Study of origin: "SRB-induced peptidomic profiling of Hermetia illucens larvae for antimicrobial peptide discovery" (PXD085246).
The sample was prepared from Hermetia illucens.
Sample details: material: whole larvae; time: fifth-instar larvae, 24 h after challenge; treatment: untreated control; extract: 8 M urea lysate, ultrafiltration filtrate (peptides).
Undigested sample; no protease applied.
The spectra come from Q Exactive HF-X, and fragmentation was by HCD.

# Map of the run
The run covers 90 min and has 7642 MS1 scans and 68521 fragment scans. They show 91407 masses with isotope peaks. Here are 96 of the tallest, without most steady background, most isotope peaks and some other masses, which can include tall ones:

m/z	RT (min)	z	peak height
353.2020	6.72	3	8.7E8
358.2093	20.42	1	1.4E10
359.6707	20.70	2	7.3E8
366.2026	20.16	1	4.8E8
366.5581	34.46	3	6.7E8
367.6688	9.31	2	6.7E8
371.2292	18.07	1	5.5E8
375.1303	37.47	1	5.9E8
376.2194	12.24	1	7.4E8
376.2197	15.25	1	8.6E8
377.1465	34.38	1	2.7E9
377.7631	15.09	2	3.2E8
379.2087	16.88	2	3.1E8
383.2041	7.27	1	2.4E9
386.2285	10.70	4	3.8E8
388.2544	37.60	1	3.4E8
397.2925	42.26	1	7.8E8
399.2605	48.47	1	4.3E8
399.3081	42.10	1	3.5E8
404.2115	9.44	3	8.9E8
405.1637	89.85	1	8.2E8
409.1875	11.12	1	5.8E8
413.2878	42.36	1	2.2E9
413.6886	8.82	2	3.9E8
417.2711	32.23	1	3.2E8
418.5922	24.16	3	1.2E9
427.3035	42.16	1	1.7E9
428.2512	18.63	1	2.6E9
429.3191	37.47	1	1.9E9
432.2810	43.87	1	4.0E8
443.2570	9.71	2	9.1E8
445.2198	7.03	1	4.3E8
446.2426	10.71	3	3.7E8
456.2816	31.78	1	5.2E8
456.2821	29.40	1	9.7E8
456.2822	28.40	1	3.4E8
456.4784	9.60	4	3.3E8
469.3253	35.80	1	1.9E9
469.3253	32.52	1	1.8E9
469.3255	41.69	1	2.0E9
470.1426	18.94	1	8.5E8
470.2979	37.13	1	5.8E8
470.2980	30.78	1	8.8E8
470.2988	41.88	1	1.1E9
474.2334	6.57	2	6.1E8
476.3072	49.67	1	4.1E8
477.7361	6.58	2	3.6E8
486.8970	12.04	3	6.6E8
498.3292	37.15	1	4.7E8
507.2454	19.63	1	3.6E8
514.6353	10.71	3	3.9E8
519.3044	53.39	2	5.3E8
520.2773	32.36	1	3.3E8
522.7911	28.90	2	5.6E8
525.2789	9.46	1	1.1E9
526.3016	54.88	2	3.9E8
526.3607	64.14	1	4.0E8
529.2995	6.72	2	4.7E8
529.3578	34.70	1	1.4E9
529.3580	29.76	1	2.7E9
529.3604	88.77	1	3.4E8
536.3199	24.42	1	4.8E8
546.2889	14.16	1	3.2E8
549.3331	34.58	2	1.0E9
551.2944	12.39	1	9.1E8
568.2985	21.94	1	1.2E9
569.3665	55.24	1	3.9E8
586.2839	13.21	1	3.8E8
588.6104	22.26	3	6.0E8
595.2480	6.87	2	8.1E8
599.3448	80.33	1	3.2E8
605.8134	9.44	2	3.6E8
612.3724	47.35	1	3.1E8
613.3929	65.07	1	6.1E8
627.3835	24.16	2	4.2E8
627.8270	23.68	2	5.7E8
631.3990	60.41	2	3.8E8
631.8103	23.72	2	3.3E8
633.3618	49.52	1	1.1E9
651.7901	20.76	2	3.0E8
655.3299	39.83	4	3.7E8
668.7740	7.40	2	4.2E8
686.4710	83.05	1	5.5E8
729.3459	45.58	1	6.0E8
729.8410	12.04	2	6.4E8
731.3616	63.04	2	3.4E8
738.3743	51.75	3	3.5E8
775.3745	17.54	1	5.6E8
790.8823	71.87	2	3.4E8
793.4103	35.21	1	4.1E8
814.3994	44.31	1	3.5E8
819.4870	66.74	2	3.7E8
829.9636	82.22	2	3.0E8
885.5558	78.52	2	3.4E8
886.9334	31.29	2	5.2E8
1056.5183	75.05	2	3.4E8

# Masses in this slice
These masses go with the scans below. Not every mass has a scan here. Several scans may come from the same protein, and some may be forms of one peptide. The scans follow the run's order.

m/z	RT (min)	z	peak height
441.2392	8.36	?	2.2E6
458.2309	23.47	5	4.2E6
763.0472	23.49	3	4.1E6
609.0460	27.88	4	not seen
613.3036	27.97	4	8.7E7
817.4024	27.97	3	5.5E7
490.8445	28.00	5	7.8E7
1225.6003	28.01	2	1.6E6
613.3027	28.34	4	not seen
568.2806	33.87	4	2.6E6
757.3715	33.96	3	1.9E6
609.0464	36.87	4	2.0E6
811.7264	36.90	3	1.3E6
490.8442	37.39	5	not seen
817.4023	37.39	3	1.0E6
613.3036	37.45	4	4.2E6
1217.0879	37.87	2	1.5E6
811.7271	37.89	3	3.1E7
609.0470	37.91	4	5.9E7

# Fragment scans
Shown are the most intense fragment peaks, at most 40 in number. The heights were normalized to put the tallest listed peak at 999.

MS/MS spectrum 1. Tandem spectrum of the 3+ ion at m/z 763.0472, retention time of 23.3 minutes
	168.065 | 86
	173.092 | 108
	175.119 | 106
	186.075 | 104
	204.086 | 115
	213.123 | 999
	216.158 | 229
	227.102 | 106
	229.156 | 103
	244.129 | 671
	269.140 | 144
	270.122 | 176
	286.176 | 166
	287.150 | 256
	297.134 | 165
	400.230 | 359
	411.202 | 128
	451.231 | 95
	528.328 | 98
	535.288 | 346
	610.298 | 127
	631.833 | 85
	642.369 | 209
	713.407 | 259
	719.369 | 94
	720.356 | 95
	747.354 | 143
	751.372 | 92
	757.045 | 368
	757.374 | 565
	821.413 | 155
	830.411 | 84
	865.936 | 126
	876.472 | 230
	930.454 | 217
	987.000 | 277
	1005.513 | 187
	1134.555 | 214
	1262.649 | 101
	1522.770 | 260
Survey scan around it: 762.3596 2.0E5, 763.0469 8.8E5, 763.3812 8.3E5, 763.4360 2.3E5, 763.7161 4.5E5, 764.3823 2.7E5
Leading candidate: QWIEAHPYKEEYANKPQR - almost certain, 99%
Peak identities:
- 175.119: y1
- 287.150: a2
- 297.134: b2-18
- 400.230: y3
- 411.202: b3-17
- 451.231: int. IEAH
- 528.328: y4
- 610.298: b5-18
- 631.833: y10^2
- 642.369: y5
- 713.407: y6
- 720.356: y17^3
- 747.354: b6-18
- 757.045: parent-18^3
- 757.374: parent-17^3
- 821.413: y13-18^2
- 830.411: y13^2
- 865.936: y14^2
- 876.472: y7
- 930.454: y15^2
- 987.000: y16^2
- 1005.513: y8
- 1134.555: y9
- 1262.649: y10
- 1522.770: y12

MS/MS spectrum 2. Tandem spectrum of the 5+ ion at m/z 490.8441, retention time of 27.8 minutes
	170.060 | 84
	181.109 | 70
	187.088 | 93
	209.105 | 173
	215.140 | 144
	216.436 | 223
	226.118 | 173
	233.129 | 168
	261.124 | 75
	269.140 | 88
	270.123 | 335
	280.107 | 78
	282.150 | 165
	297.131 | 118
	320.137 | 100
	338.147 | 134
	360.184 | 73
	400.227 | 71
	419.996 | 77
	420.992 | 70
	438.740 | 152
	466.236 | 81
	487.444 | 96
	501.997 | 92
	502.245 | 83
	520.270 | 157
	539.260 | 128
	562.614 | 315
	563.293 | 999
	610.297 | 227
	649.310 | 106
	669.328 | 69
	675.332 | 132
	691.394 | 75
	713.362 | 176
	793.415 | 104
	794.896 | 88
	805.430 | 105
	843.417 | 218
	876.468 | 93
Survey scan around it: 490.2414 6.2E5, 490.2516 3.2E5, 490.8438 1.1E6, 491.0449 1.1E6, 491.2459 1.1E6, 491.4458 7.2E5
Relative to scan 1, the neutral mass is about 163.06 Da heavier. Moved by the same mass, divided by the ion's charge: scan 1's y3 to 563.293 (y4 here), y4 to 691.394 (y5 here), y5 to 805.430 (y6 here), y6 to 876.468 (y7 here), y10^2 to 713.362 (y11^2 here).
Leading candidate: QWIEAHPYKEEYANKPQRY - almost certain, 99%
Peak identities:
- 181.109: int. AH-28
- 209.105: int. AH
- 226.118: int. PQ
- 233.129: int. PY-28
- 261.124: int. PY
- 282.150: y4^2
- 297.131: b2-18
- 320.137: int. EAH-18
- 338.147: int. EAH
- 438.740: y7^2
- 466.236: y3
- 520.270: y8^2
- 539.260: b4-18
- 562.614: y13^3
- 563.293: y4
- 610.297: b5-18
- 649.310: y10^2
- 691.394: y5
- 713.362: y11^2
- 794.896: y12^2
- 805.430: y6
- 843.417: y13^2
- 876.468: y7

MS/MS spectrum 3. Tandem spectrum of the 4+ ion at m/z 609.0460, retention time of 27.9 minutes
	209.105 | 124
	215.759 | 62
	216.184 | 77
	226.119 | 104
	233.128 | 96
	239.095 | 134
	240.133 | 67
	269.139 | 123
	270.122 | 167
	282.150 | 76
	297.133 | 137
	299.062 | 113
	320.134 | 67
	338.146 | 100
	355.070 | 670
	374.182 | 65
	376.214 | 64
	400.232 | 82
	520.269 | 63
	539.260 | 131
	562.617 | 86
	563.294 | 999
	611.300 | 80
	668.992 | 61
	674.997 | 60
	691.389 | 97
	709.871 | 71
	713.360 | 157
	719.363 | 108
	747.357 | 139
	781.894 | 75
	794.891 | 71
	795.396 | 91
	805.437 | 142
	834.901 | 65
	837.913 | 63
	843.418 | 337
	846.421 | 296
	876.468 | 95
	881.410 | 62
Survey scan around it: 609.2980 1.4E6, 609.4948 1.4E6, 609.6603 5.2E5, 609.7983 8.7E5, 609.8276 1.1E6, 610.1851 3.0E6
Against scan 2, the neutral mass is about 17.03 Da lighter. Recurring here: that scan's y5, y6, y7, y8^2, y11^2, y12^2, y13^2 and y13^3.
Leading candidate: (pyro)-QWIEAHPYKEEYANKPQRY - almost certain, 99%
Peak identities:
- 209.105: int. AH
- 226.119: int. PQ
- 270.122: a2
- 282.150: y4^2
- 320.134: int. EAH-18
- 338.146: int. EAH
- 520.269: y8^2
- 562.617: y13^3
- 563.294: y4
- 674.997: y16^3
- 691.389: y5
- 713.360: y11^2
- 794.891: y12^2
- 795.396: y12^2+i
- 805.437: y6
- 834.901: y13-17^2
- 843.418: y13^2
- 876.468: y7

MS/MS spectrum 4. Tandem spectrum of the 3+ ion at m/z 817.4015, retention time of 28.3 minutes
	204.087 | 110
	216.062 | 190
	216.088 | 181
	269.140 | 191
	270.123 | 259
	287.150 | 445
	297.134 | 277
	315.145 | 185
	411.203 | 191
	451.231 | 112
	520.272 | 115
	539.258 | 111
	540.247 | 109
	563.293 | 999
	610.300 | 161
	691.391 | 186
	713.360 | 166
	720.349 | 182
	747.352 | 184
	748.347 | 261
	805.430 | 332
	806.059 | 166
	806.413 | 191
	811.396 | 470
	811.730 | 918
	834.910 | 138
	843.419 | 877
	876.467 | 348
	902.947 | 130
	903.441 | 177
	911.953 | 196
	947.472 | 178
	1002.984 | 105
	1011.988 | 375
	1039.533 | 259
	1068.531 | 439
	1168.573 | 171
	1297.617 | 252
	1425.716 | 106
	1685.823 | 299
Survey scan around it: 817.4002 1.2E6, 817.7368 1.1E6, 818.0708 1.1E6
The same neutral mass as scan 2, at another charge and at about the same time. Shared peaks include scan 2's y4, y5, y6, y7, y8^2, y11^2 and y13^2.
Leading candidate: QWIEAHPYKEEYANKPQRY - almost certain, 99%
Peak identities:
- 287.150: a2
- 297.134: b2-18
- 315.145: b2
- 411.203: b3-17
- 451.231: int. IEAH
- 520.272: y8^2
- 539.258: b4-18
- 540.247: b4-17
- 563.293: y4
- 610.300: b5-18
- 691.391: y5
- 713.360: y11^2
- 747.352: b6-18
- 748.347: b6-17
- 805.430: y6
- 811.396: parent-18^3
- 811.730: parent-17^3
- 834.910: y13-17^2
- 843.419: y13^2
- 876.467: y7
- 902.947: y14-18^2
- 903.441: y14-17^2
- 911.953: y14^2
- 947.472: y15^2
- 1002.984: y16-18^2
- 1011.988: y16^2
- 1039.533: y8
- 1068.531: y17^2
- 1168.573: y9
- 1297.617: y10
- 1425.716: y11
- 1685.823: y13

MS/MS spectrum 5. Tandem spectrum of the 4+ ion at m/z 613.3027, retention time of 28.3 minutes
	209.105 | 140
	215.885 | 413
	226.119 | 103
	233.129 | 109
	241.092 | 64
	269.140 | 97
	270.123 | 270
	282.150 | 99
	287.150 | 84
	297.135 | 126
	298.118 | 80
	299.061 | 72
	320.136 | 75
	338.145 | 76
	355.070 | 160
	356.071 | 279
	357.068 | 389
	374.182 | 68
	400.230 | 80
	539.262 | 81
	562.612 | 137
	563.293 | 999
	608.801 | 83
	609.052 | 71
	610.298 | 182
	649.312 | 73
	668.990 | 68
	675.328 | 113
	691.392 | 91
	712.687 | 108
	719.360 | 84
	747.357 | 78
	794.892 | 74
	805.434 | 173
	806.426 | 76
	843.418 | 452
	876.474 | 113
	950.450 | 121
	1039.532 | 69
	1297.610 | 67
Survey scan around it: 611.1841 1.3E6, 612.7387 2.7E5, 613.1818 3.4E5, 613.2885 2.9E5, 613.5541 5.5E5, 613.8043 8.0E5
Same neutral mass as scan 4, in a different charge state and at about the same time. The peaks in common include scan 4's y4, y5, y6, y7, y8, y10 and y13^2.
Leading candidate: QWIEAHPYKEEYANKPQRY - almost certain, 99%
Peak identities:
- 209.105: int. AH
- 226.119: int. PQ
- 282.150: y4^2
- 287.150: a2
- 297.135: b2-18
- 298.118: b2-17
- 320.136: int. EAH-18
- 338.145: int. EAH
- 374.182: b6-18^2
- 400.230: a3
- 539.262: b4-18
- 562.612: y13^3
- 563.293: y4
- 608.801: parent-18^4
- 609.052: parent-17^4
- 610.298: b5-18
- 649.312: y10^2
- 691.392: y5
- 712.687: y17^3
- 747.357: b6-18
- 794.892: y12^2
- 805.434: y6
- 843.418: y13^2
- 876.474: y7
- 1039.532: y8
- 1297.610: y10

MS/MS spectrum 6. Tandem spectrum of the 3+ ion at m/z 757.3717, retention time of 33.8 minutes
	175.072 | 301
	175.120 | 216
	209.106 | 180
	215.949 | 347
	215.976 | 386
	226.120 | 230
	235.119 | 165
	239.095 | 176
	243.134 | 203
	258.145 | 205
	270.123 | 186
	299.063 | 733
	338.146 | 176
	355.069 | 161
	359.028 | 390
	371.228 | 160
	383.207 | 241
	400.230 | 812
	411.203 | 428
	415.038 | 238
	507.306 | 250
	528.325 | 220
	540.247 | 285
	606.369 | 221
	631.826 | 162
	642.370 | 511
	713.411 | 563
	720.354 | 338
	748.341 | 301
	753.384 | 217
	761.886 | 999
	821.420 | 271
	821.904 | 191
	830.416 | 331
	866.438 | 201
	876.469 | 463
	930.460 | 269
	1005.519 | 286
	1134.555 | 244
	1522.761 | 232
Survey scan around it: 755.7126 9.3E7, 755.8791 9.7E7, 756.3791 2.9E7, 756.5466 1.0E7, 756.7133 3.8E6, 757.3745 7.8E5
Compared with scan 1, this peptide measures about 17.03 Da lighter. Recurring here: scan 1's y6, y7, y8, y9, y10^2, y12, y13^2 and y15^2.
Leading candidate: (pyro)-QWIEAHPYKEEYANKPQR - almost certain, 99%
Peak identities:
- 175.120: y1
- 226.120: int. PQ
- 235.119: int. HP
- 243.134: int. IE
- 258.145: int. KE
- 270.123: a2
- 338.146: int. EAH
- 383.207: a3
- 400.230: y3
- 411.203: b3
- 528.325: y4
- 540.247: b4
- 631.826: y10^2
- 642.370: y5
- 713.411: y6
- 748.341: b6
- 753.384: y12-17^2
- 761.886: y12^2
- 821.420: y13-18^2
- 821.904: y13-17^2
- 830.416: y13^2
- 876.469: y7
- 930.460: y15^2
- 1005.519: y8
- 1134.555: y9
- 1522.761: y12

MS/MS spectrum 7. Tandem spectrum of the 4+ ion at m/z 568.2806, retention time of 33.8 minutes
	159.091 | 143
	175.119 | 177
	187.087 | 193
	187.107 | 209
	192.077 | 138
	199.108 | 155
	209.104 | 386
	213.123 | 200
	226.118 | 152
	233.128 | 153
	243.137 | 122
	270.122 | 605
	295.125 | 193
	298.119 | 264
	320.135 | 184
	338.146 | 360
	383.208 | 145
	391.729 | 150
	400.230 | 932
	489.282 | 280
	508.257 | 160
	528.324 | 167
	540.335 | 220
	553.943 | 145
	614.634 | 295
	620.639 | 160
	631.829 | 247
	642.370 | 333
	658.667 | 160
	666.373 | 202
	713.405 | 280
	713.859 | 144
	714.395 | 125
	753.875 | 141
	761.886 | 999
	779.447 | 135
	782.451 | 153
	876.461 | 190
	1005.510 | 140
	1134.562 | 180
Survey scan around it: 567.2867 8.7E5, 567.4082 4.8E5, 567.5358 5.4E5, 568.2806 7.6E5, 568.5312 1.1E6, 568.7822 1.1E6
The same neutral mass as scan 6, in a different charge state and at about the same time. The peaks in common include scan 6's y4, y5, y6, y7, y8, y9, y10^2 and y12^2.
Leading candidate: (pyro)-QWIEAHPYKEEYANKPQR - almost certain, 99%
Peak identities:
- 159.091: Imm-W
- 175.119: y1
- 209.104: int. AH
- 226.118: int. PQ
- 270.122: a2
- 298.119: b2
- 320.135: int. EAH-18
- 338.146: int. EAH
- 383.208: a3
- 400.230: y3
- 508.257: y12^3
- 528.324: y4
- 553.943: y13^3
- 620.639: y15^3
- 631.829: y10^2
- 642.370: y5
- 713.405: y6
- 761.886: y12^2
- 876.461: y7
- 1005.510: y8
- 1134.562: y9

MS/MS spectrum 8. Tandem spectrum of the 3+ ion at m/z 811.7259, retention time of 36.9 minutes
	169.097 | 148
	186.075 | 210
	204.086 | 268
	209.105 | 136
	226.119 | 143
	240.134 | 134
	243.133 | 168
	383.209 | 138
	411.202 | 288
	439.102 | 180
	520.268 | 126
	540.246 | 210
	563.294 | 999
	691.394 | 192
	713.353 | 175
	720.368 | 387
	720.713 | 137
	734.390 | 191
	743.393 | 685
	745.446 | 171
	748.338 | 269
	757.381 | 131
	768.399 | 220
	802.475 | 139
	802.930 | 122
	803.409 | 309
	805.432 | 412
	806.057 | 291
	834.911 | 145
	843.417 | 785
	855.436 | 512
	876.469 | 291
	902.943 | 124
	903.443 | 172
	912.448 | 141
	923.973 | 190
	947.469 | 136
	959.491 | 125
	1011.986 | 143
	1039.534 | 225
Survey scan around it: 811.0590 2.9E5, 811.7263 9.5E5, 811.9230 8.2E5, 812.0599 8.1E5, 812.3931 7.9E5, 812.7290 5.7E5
The same neutral mass as scan 3, at another charge, but 9 min later. Recurring here: scan 3's y4, y5, y6, y7, y8^2, y11^2 and y13^2.
Leading candidate: (pyro)-QWIEAHPYKEEYANKPQRY - almost certain, 99%
Peak identities:
- 209.105: int. AH
- 226.119: int. PQ
- 243.133: int. IE
- 383.209: a3
- 411.202: b3
- 520.268: y8^2
- 540.246: b4
- 563.294: y4
- 691.394: y5
- 713.353: y11^2
- 748.338: b6
- 805.432: y6
- 806.057: parent-17^3
- 834.911: y13-17^2
- 843.417: y13^2
- 876.469: y7
- 902.943: y14-18^2
- 903.443: y14-17^2
- 947.469: y15^2
- 1011.986: y16^2
- 1039.534: y8

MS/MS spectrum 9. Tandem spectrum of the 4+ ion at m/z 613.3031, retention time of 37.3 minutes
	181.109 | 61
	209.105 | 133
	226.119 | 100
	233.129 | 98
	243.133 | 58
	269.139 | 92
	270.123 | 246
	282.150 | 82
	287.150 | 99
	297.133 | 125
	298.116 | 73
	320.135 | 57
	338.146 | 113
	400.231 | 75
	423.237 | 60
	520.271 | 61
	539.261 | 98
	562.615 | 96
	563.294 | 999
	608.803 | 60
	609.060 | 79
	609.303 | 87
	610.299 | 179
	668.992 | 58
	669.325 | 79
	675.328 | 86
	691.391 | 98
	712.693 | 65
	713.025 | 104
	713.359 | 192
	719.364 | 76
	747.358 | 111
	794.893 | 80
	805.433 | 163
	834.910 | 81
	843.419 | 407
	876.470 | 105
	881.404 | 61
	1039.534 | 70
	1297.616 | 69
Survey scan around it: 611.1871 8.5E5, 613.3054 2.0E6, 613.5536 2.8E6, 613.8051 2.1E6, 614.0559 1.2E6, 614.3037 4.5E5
The same neutral mass as scan 4, at another charge, but 9 min later. Recurring here: that scan's y5, y6, y7, y8, y8^2, y10, y11^2 and y13^2.
Leading candidate: QWIEAHPYKEEYANKPQRY - almost certain, 99%
Peak identities:
- 181.109: int. AH-28
- 209.105: int. AH
- 226.119: int. PQ
- 243.133: int. IE
- 282.150: y4^2
- 287.150: a2
- 297.133: b2-18
- 298.116: b2-17
- 320.135: int. EAH-18
- 338.146: int. EAH
- 400.231: a3
- 520.271: y8^2
- 539.261: b4-18
- 562.615: y13^3
- 563.294: y4
- 608.803: parent-18^4
- 610.299: b5-18
- 691.391: y5
- 712.693: y17^3
- 713.025: y17^3+i
- 713.359: y11^2
- 747.358: b6-18
- 794.893: y12^2
- 805.433: y6
- 834.910: y13-17^2
- 843.419: y13^2
- 876.470: y7
- 1039.534: y8
- 1297.616: y10

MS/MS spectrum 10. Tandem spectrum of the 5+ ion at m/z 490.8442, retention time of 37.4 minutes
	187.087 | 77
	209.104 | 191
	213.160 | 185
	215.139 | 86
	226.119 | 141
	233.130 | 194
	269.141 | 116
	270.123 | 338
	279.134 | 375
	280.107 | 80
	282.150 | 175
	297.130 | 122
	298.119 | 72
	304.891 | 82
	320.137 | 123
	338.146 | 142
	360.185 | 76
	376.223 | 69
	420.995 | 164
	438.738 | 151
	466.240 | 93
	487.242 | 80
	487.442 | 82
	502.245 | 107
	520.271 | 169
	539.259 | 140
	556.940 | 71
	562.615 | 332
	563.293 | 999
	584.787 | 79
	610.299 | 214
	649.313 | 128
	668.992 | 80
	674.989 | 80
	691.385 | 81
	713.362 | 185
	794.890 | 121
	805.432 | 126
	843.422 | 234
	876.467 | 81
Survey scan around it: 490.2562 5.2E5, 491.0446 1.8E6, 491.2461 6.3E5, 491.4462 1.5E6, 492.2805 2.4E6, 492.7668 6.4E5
Same precursor as scan 2, but 10 min later. Recurring here: that scan's y7, y7^2, y8^2, y10^2, y11^2, y12^2, y13^2 and y13^3.
Leading candidate: QWIEAHPYKEEYANKPQRY - almost certain, 99%
Peak identities:
- 209.104: int. AH
- 226.119: int. PQ
- 282.150: y4^2
- 297.130: b2-18
- 298.119: b2-17
- 320.137: int. EAH-18
- 338.146: int. EAH
- 438.738: y7^2
- 466.240: y3
- 487.242: parent-18^5
- 487.442: parent-17^5
- 520.271: y8^2
- 539.259: b4-18
- 562.615: y13^3
- 563.293: y4
- 584.787: y9^2
- 610.299: b5-18
- 649.313: y10^2
- 674.989: y16^3
- 691.385: y5
- 713.362: y11^2
- 794.890: y12^2
- 805.432: y6
- 843.422: y13^2
- 876.467: y7

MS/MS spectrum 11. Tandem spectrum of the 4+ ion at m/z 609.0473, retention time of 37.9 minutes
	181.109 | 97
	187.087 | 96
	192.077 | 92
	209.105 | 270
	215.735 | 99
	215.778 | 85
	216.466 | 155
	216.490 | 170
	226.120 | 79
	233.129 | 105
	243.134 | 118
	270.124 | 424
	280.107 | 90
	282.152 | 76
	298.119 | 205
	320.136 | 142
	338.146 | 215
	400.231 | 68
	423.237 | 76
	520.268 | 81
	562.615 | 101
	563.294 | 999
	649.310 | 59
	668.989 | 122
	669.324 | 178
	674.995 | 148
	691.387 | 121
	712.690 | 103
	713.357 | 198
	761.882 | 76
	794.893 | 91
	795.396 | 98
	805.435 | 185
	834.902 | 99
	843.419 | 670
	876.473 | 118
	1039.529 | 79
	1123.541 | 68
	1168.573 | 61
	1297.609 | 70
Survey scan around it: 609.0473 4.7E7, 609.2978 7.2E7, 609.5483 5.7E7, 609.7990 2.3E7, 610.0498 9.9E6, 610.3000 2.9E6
Same neutral mass as scan 8, in a different charge state. Recurring here: scan 8's y4, y5, y6, y7, y8, y8^2, y11^2 and y13^2.
Leading candidate: (pyro)-QWIEAHPYKEEYANKPQRY - almost certain, 99%
Peak identities:
- 181.109: int. AH-28
- 209.105: int. AH
- 226.120: int. PQ
- 243.134: int. IE
- 270.124: a2
- 280.107: b2-18
- 282.152: y4^2
- 298.119: b2
- 320.136: int. EAH-18
- 338.146: int. EAH
- 520.268: y8^2
- 562.615: y13^3
- 563.294: y4
- 649.310: y10^2
- 674.995: y16^3
- 691.387: y5
- 712.690: y17^3
- 713.357: y11^2
- 794.893: y12^2
- 795.396: y12^2+i
- 805.435: y6
- 834.902: y13-17^2
- 843.419: y13^2
- 876.473: y7
- 1039.529: y8
- 1168.573: y9
- 1297.609: y10

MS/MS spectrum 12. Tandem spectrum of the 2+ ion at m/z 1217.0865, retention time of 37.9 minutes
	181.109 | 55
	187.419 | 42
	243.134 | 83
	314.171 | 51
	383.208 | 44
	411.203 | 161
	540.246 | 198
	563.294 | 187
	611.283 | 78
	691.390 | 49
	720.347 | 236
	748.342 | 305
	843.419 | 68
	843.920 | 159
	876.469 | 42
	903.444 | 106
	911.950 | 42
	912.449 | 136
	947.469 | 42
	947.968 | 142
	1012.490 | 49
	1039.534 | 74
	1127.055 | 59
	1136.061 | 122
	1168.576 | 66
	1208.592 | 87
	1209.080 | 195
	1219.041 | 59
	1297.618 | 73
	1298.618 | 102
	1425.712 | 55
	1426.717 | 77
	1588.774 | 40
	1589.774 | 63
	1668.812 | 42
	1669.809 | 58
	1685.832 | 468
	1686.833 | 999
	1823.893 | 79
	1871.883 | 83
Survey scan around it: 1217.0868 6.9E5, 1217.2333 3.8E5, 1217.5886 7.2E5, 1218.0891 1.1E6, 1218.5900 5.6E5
Same neutral mass as scan 11, in a different charge state and at about the same time. Recurring here: scan 11's y4, y5, y7, y8, y9, y10 and y13^2.
Leading candidate: (pyro)-QWIEAHPYKEEYANKPQRY - almost certain, 99%
Peak identities:
- 243.134: int. IE
- 314.171: int. IEA
- 383.208: a3
- 411.203: b3
- 540.246: b4
- 563.294: y4
- 611.283: b5
- 691.390: y5
- 720.347: a6
- 748.342: b6
- 843.419: y13^2
- 876.469: y7
- 911.950: y14^2
- 947.469: y15^2
- 1039.534: y8
- 1168.576: y9
- 1297.618: y10
- 1298.618: y10+i
- 1425.712: y11
- 1426.717: y11+i
- 1588.774: y12
- 1589.774: y12+i
- 1668.812: y13-17
- 1669.809: y13-17+i
- 1685.832: y13

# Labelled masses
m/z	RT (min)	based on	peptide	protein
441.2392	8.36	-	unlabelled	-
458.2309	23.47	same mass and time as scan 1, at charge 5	QWIEAHPYKEEYANKPQR	Pupal cuticle protein Edg-78E (A0A7R8Z2C7)
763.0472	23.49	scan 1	QWIEAHPYKEEYANKPQR	Pupal cuticle protein Edg-78E (A0A7R8Z2C7)
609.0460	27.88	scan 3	(pyro)-QWIEAHPYKEEYANKPQRY	Pupal cuticle protein Edg-78E (A0A7R8Z2C7)
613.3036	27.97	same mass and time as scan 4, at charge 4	QWIEAHPYKEEYANKPQRY	Pupal cuticle protein Edg-78E (A0A7R8Z2C7)
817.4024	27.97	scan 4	QWIEAHPYKEEYANKPQRY	Pupal cuticle protein Edg-78E (A0A7R8Z2C7)
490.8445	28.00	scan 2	QWIEAHPYKEEYANKPQRY	Pupal cuticle protein Edg-78E (A0A7R8Z2C7)
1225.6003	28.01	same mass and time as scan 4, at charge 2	QWIEAHPYKEEYANKPQRY	Pupal cuticle protein Edg-78E (A0A7R8Z2C7)
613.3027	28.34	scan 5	QWIEAHPYKEEYANKPQRY	Pupal cuticle protein Edg-78E (A0A7R8Z2C7)
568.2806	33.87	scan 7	(pyro)-QWIEAHPYKEEYANKPQR	Pupal cuticle protein Edg-78E (A0A7R8Z2C7)
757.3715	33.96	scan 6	(pyro)-QWIEAHPYKEEYANKPQR	Pupal cuticle protein Edg-78E (A0A7R8Z2C7)
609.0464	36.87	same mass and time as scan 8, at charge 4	(pyro)-QWIEAHPYKEEYANKPQRY	Pupal cuticle protein Edg-78E (A0A7R8Z2C7)
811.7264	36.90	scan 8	(pyro)-QWIEAHPYKEEYANKPQRY	Pupal cuticle protein Edg-78E (A0A7R8Z2C7)
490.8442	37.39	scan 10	QWIEAHPYKEEYANKPQRY	Pupal cuticle protein Edg-78E (A0A7R8Z2C7)
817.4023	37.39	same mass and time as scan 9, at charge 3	QWIEAHPYKEEYANKPQRY	Pupal cuticle protein Edg-78E (A0A7R8Z2C7)
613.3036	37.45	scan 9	QWIEAHPYKEEYANKPQRY	Pupal cuticle protein Edg-78E (A0A7R8Z2C7)
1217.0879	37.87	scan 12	(pyro)-QWIEAHPYKEEYANKPQRY	Pupal cuticle protein Edg-78E (A0A7R8Z2C7)
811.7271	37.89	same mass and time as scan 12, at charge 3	(pyro)-QWIEAHPYKEEYANKPQRY	Pupal cuticle protein Edg-78E (A0A7R8Z2C7)
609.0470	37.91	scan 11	(pyro)-QWIEAHPYKEEYANKPQRY	Pupal cuticle protein Edg-78E (A0A7R8Z2C7)

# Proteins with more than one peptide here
- Scans 1, 2, 3, 4, 5, 6, 7, 8, 9, 10, 11 and 12: 2 peptides of Pupal cuticle protein Edg-78E (HERILL_LOCUS13159, A0A7R8Z2C7). These scans cover residues 111-129 of its 129 residues.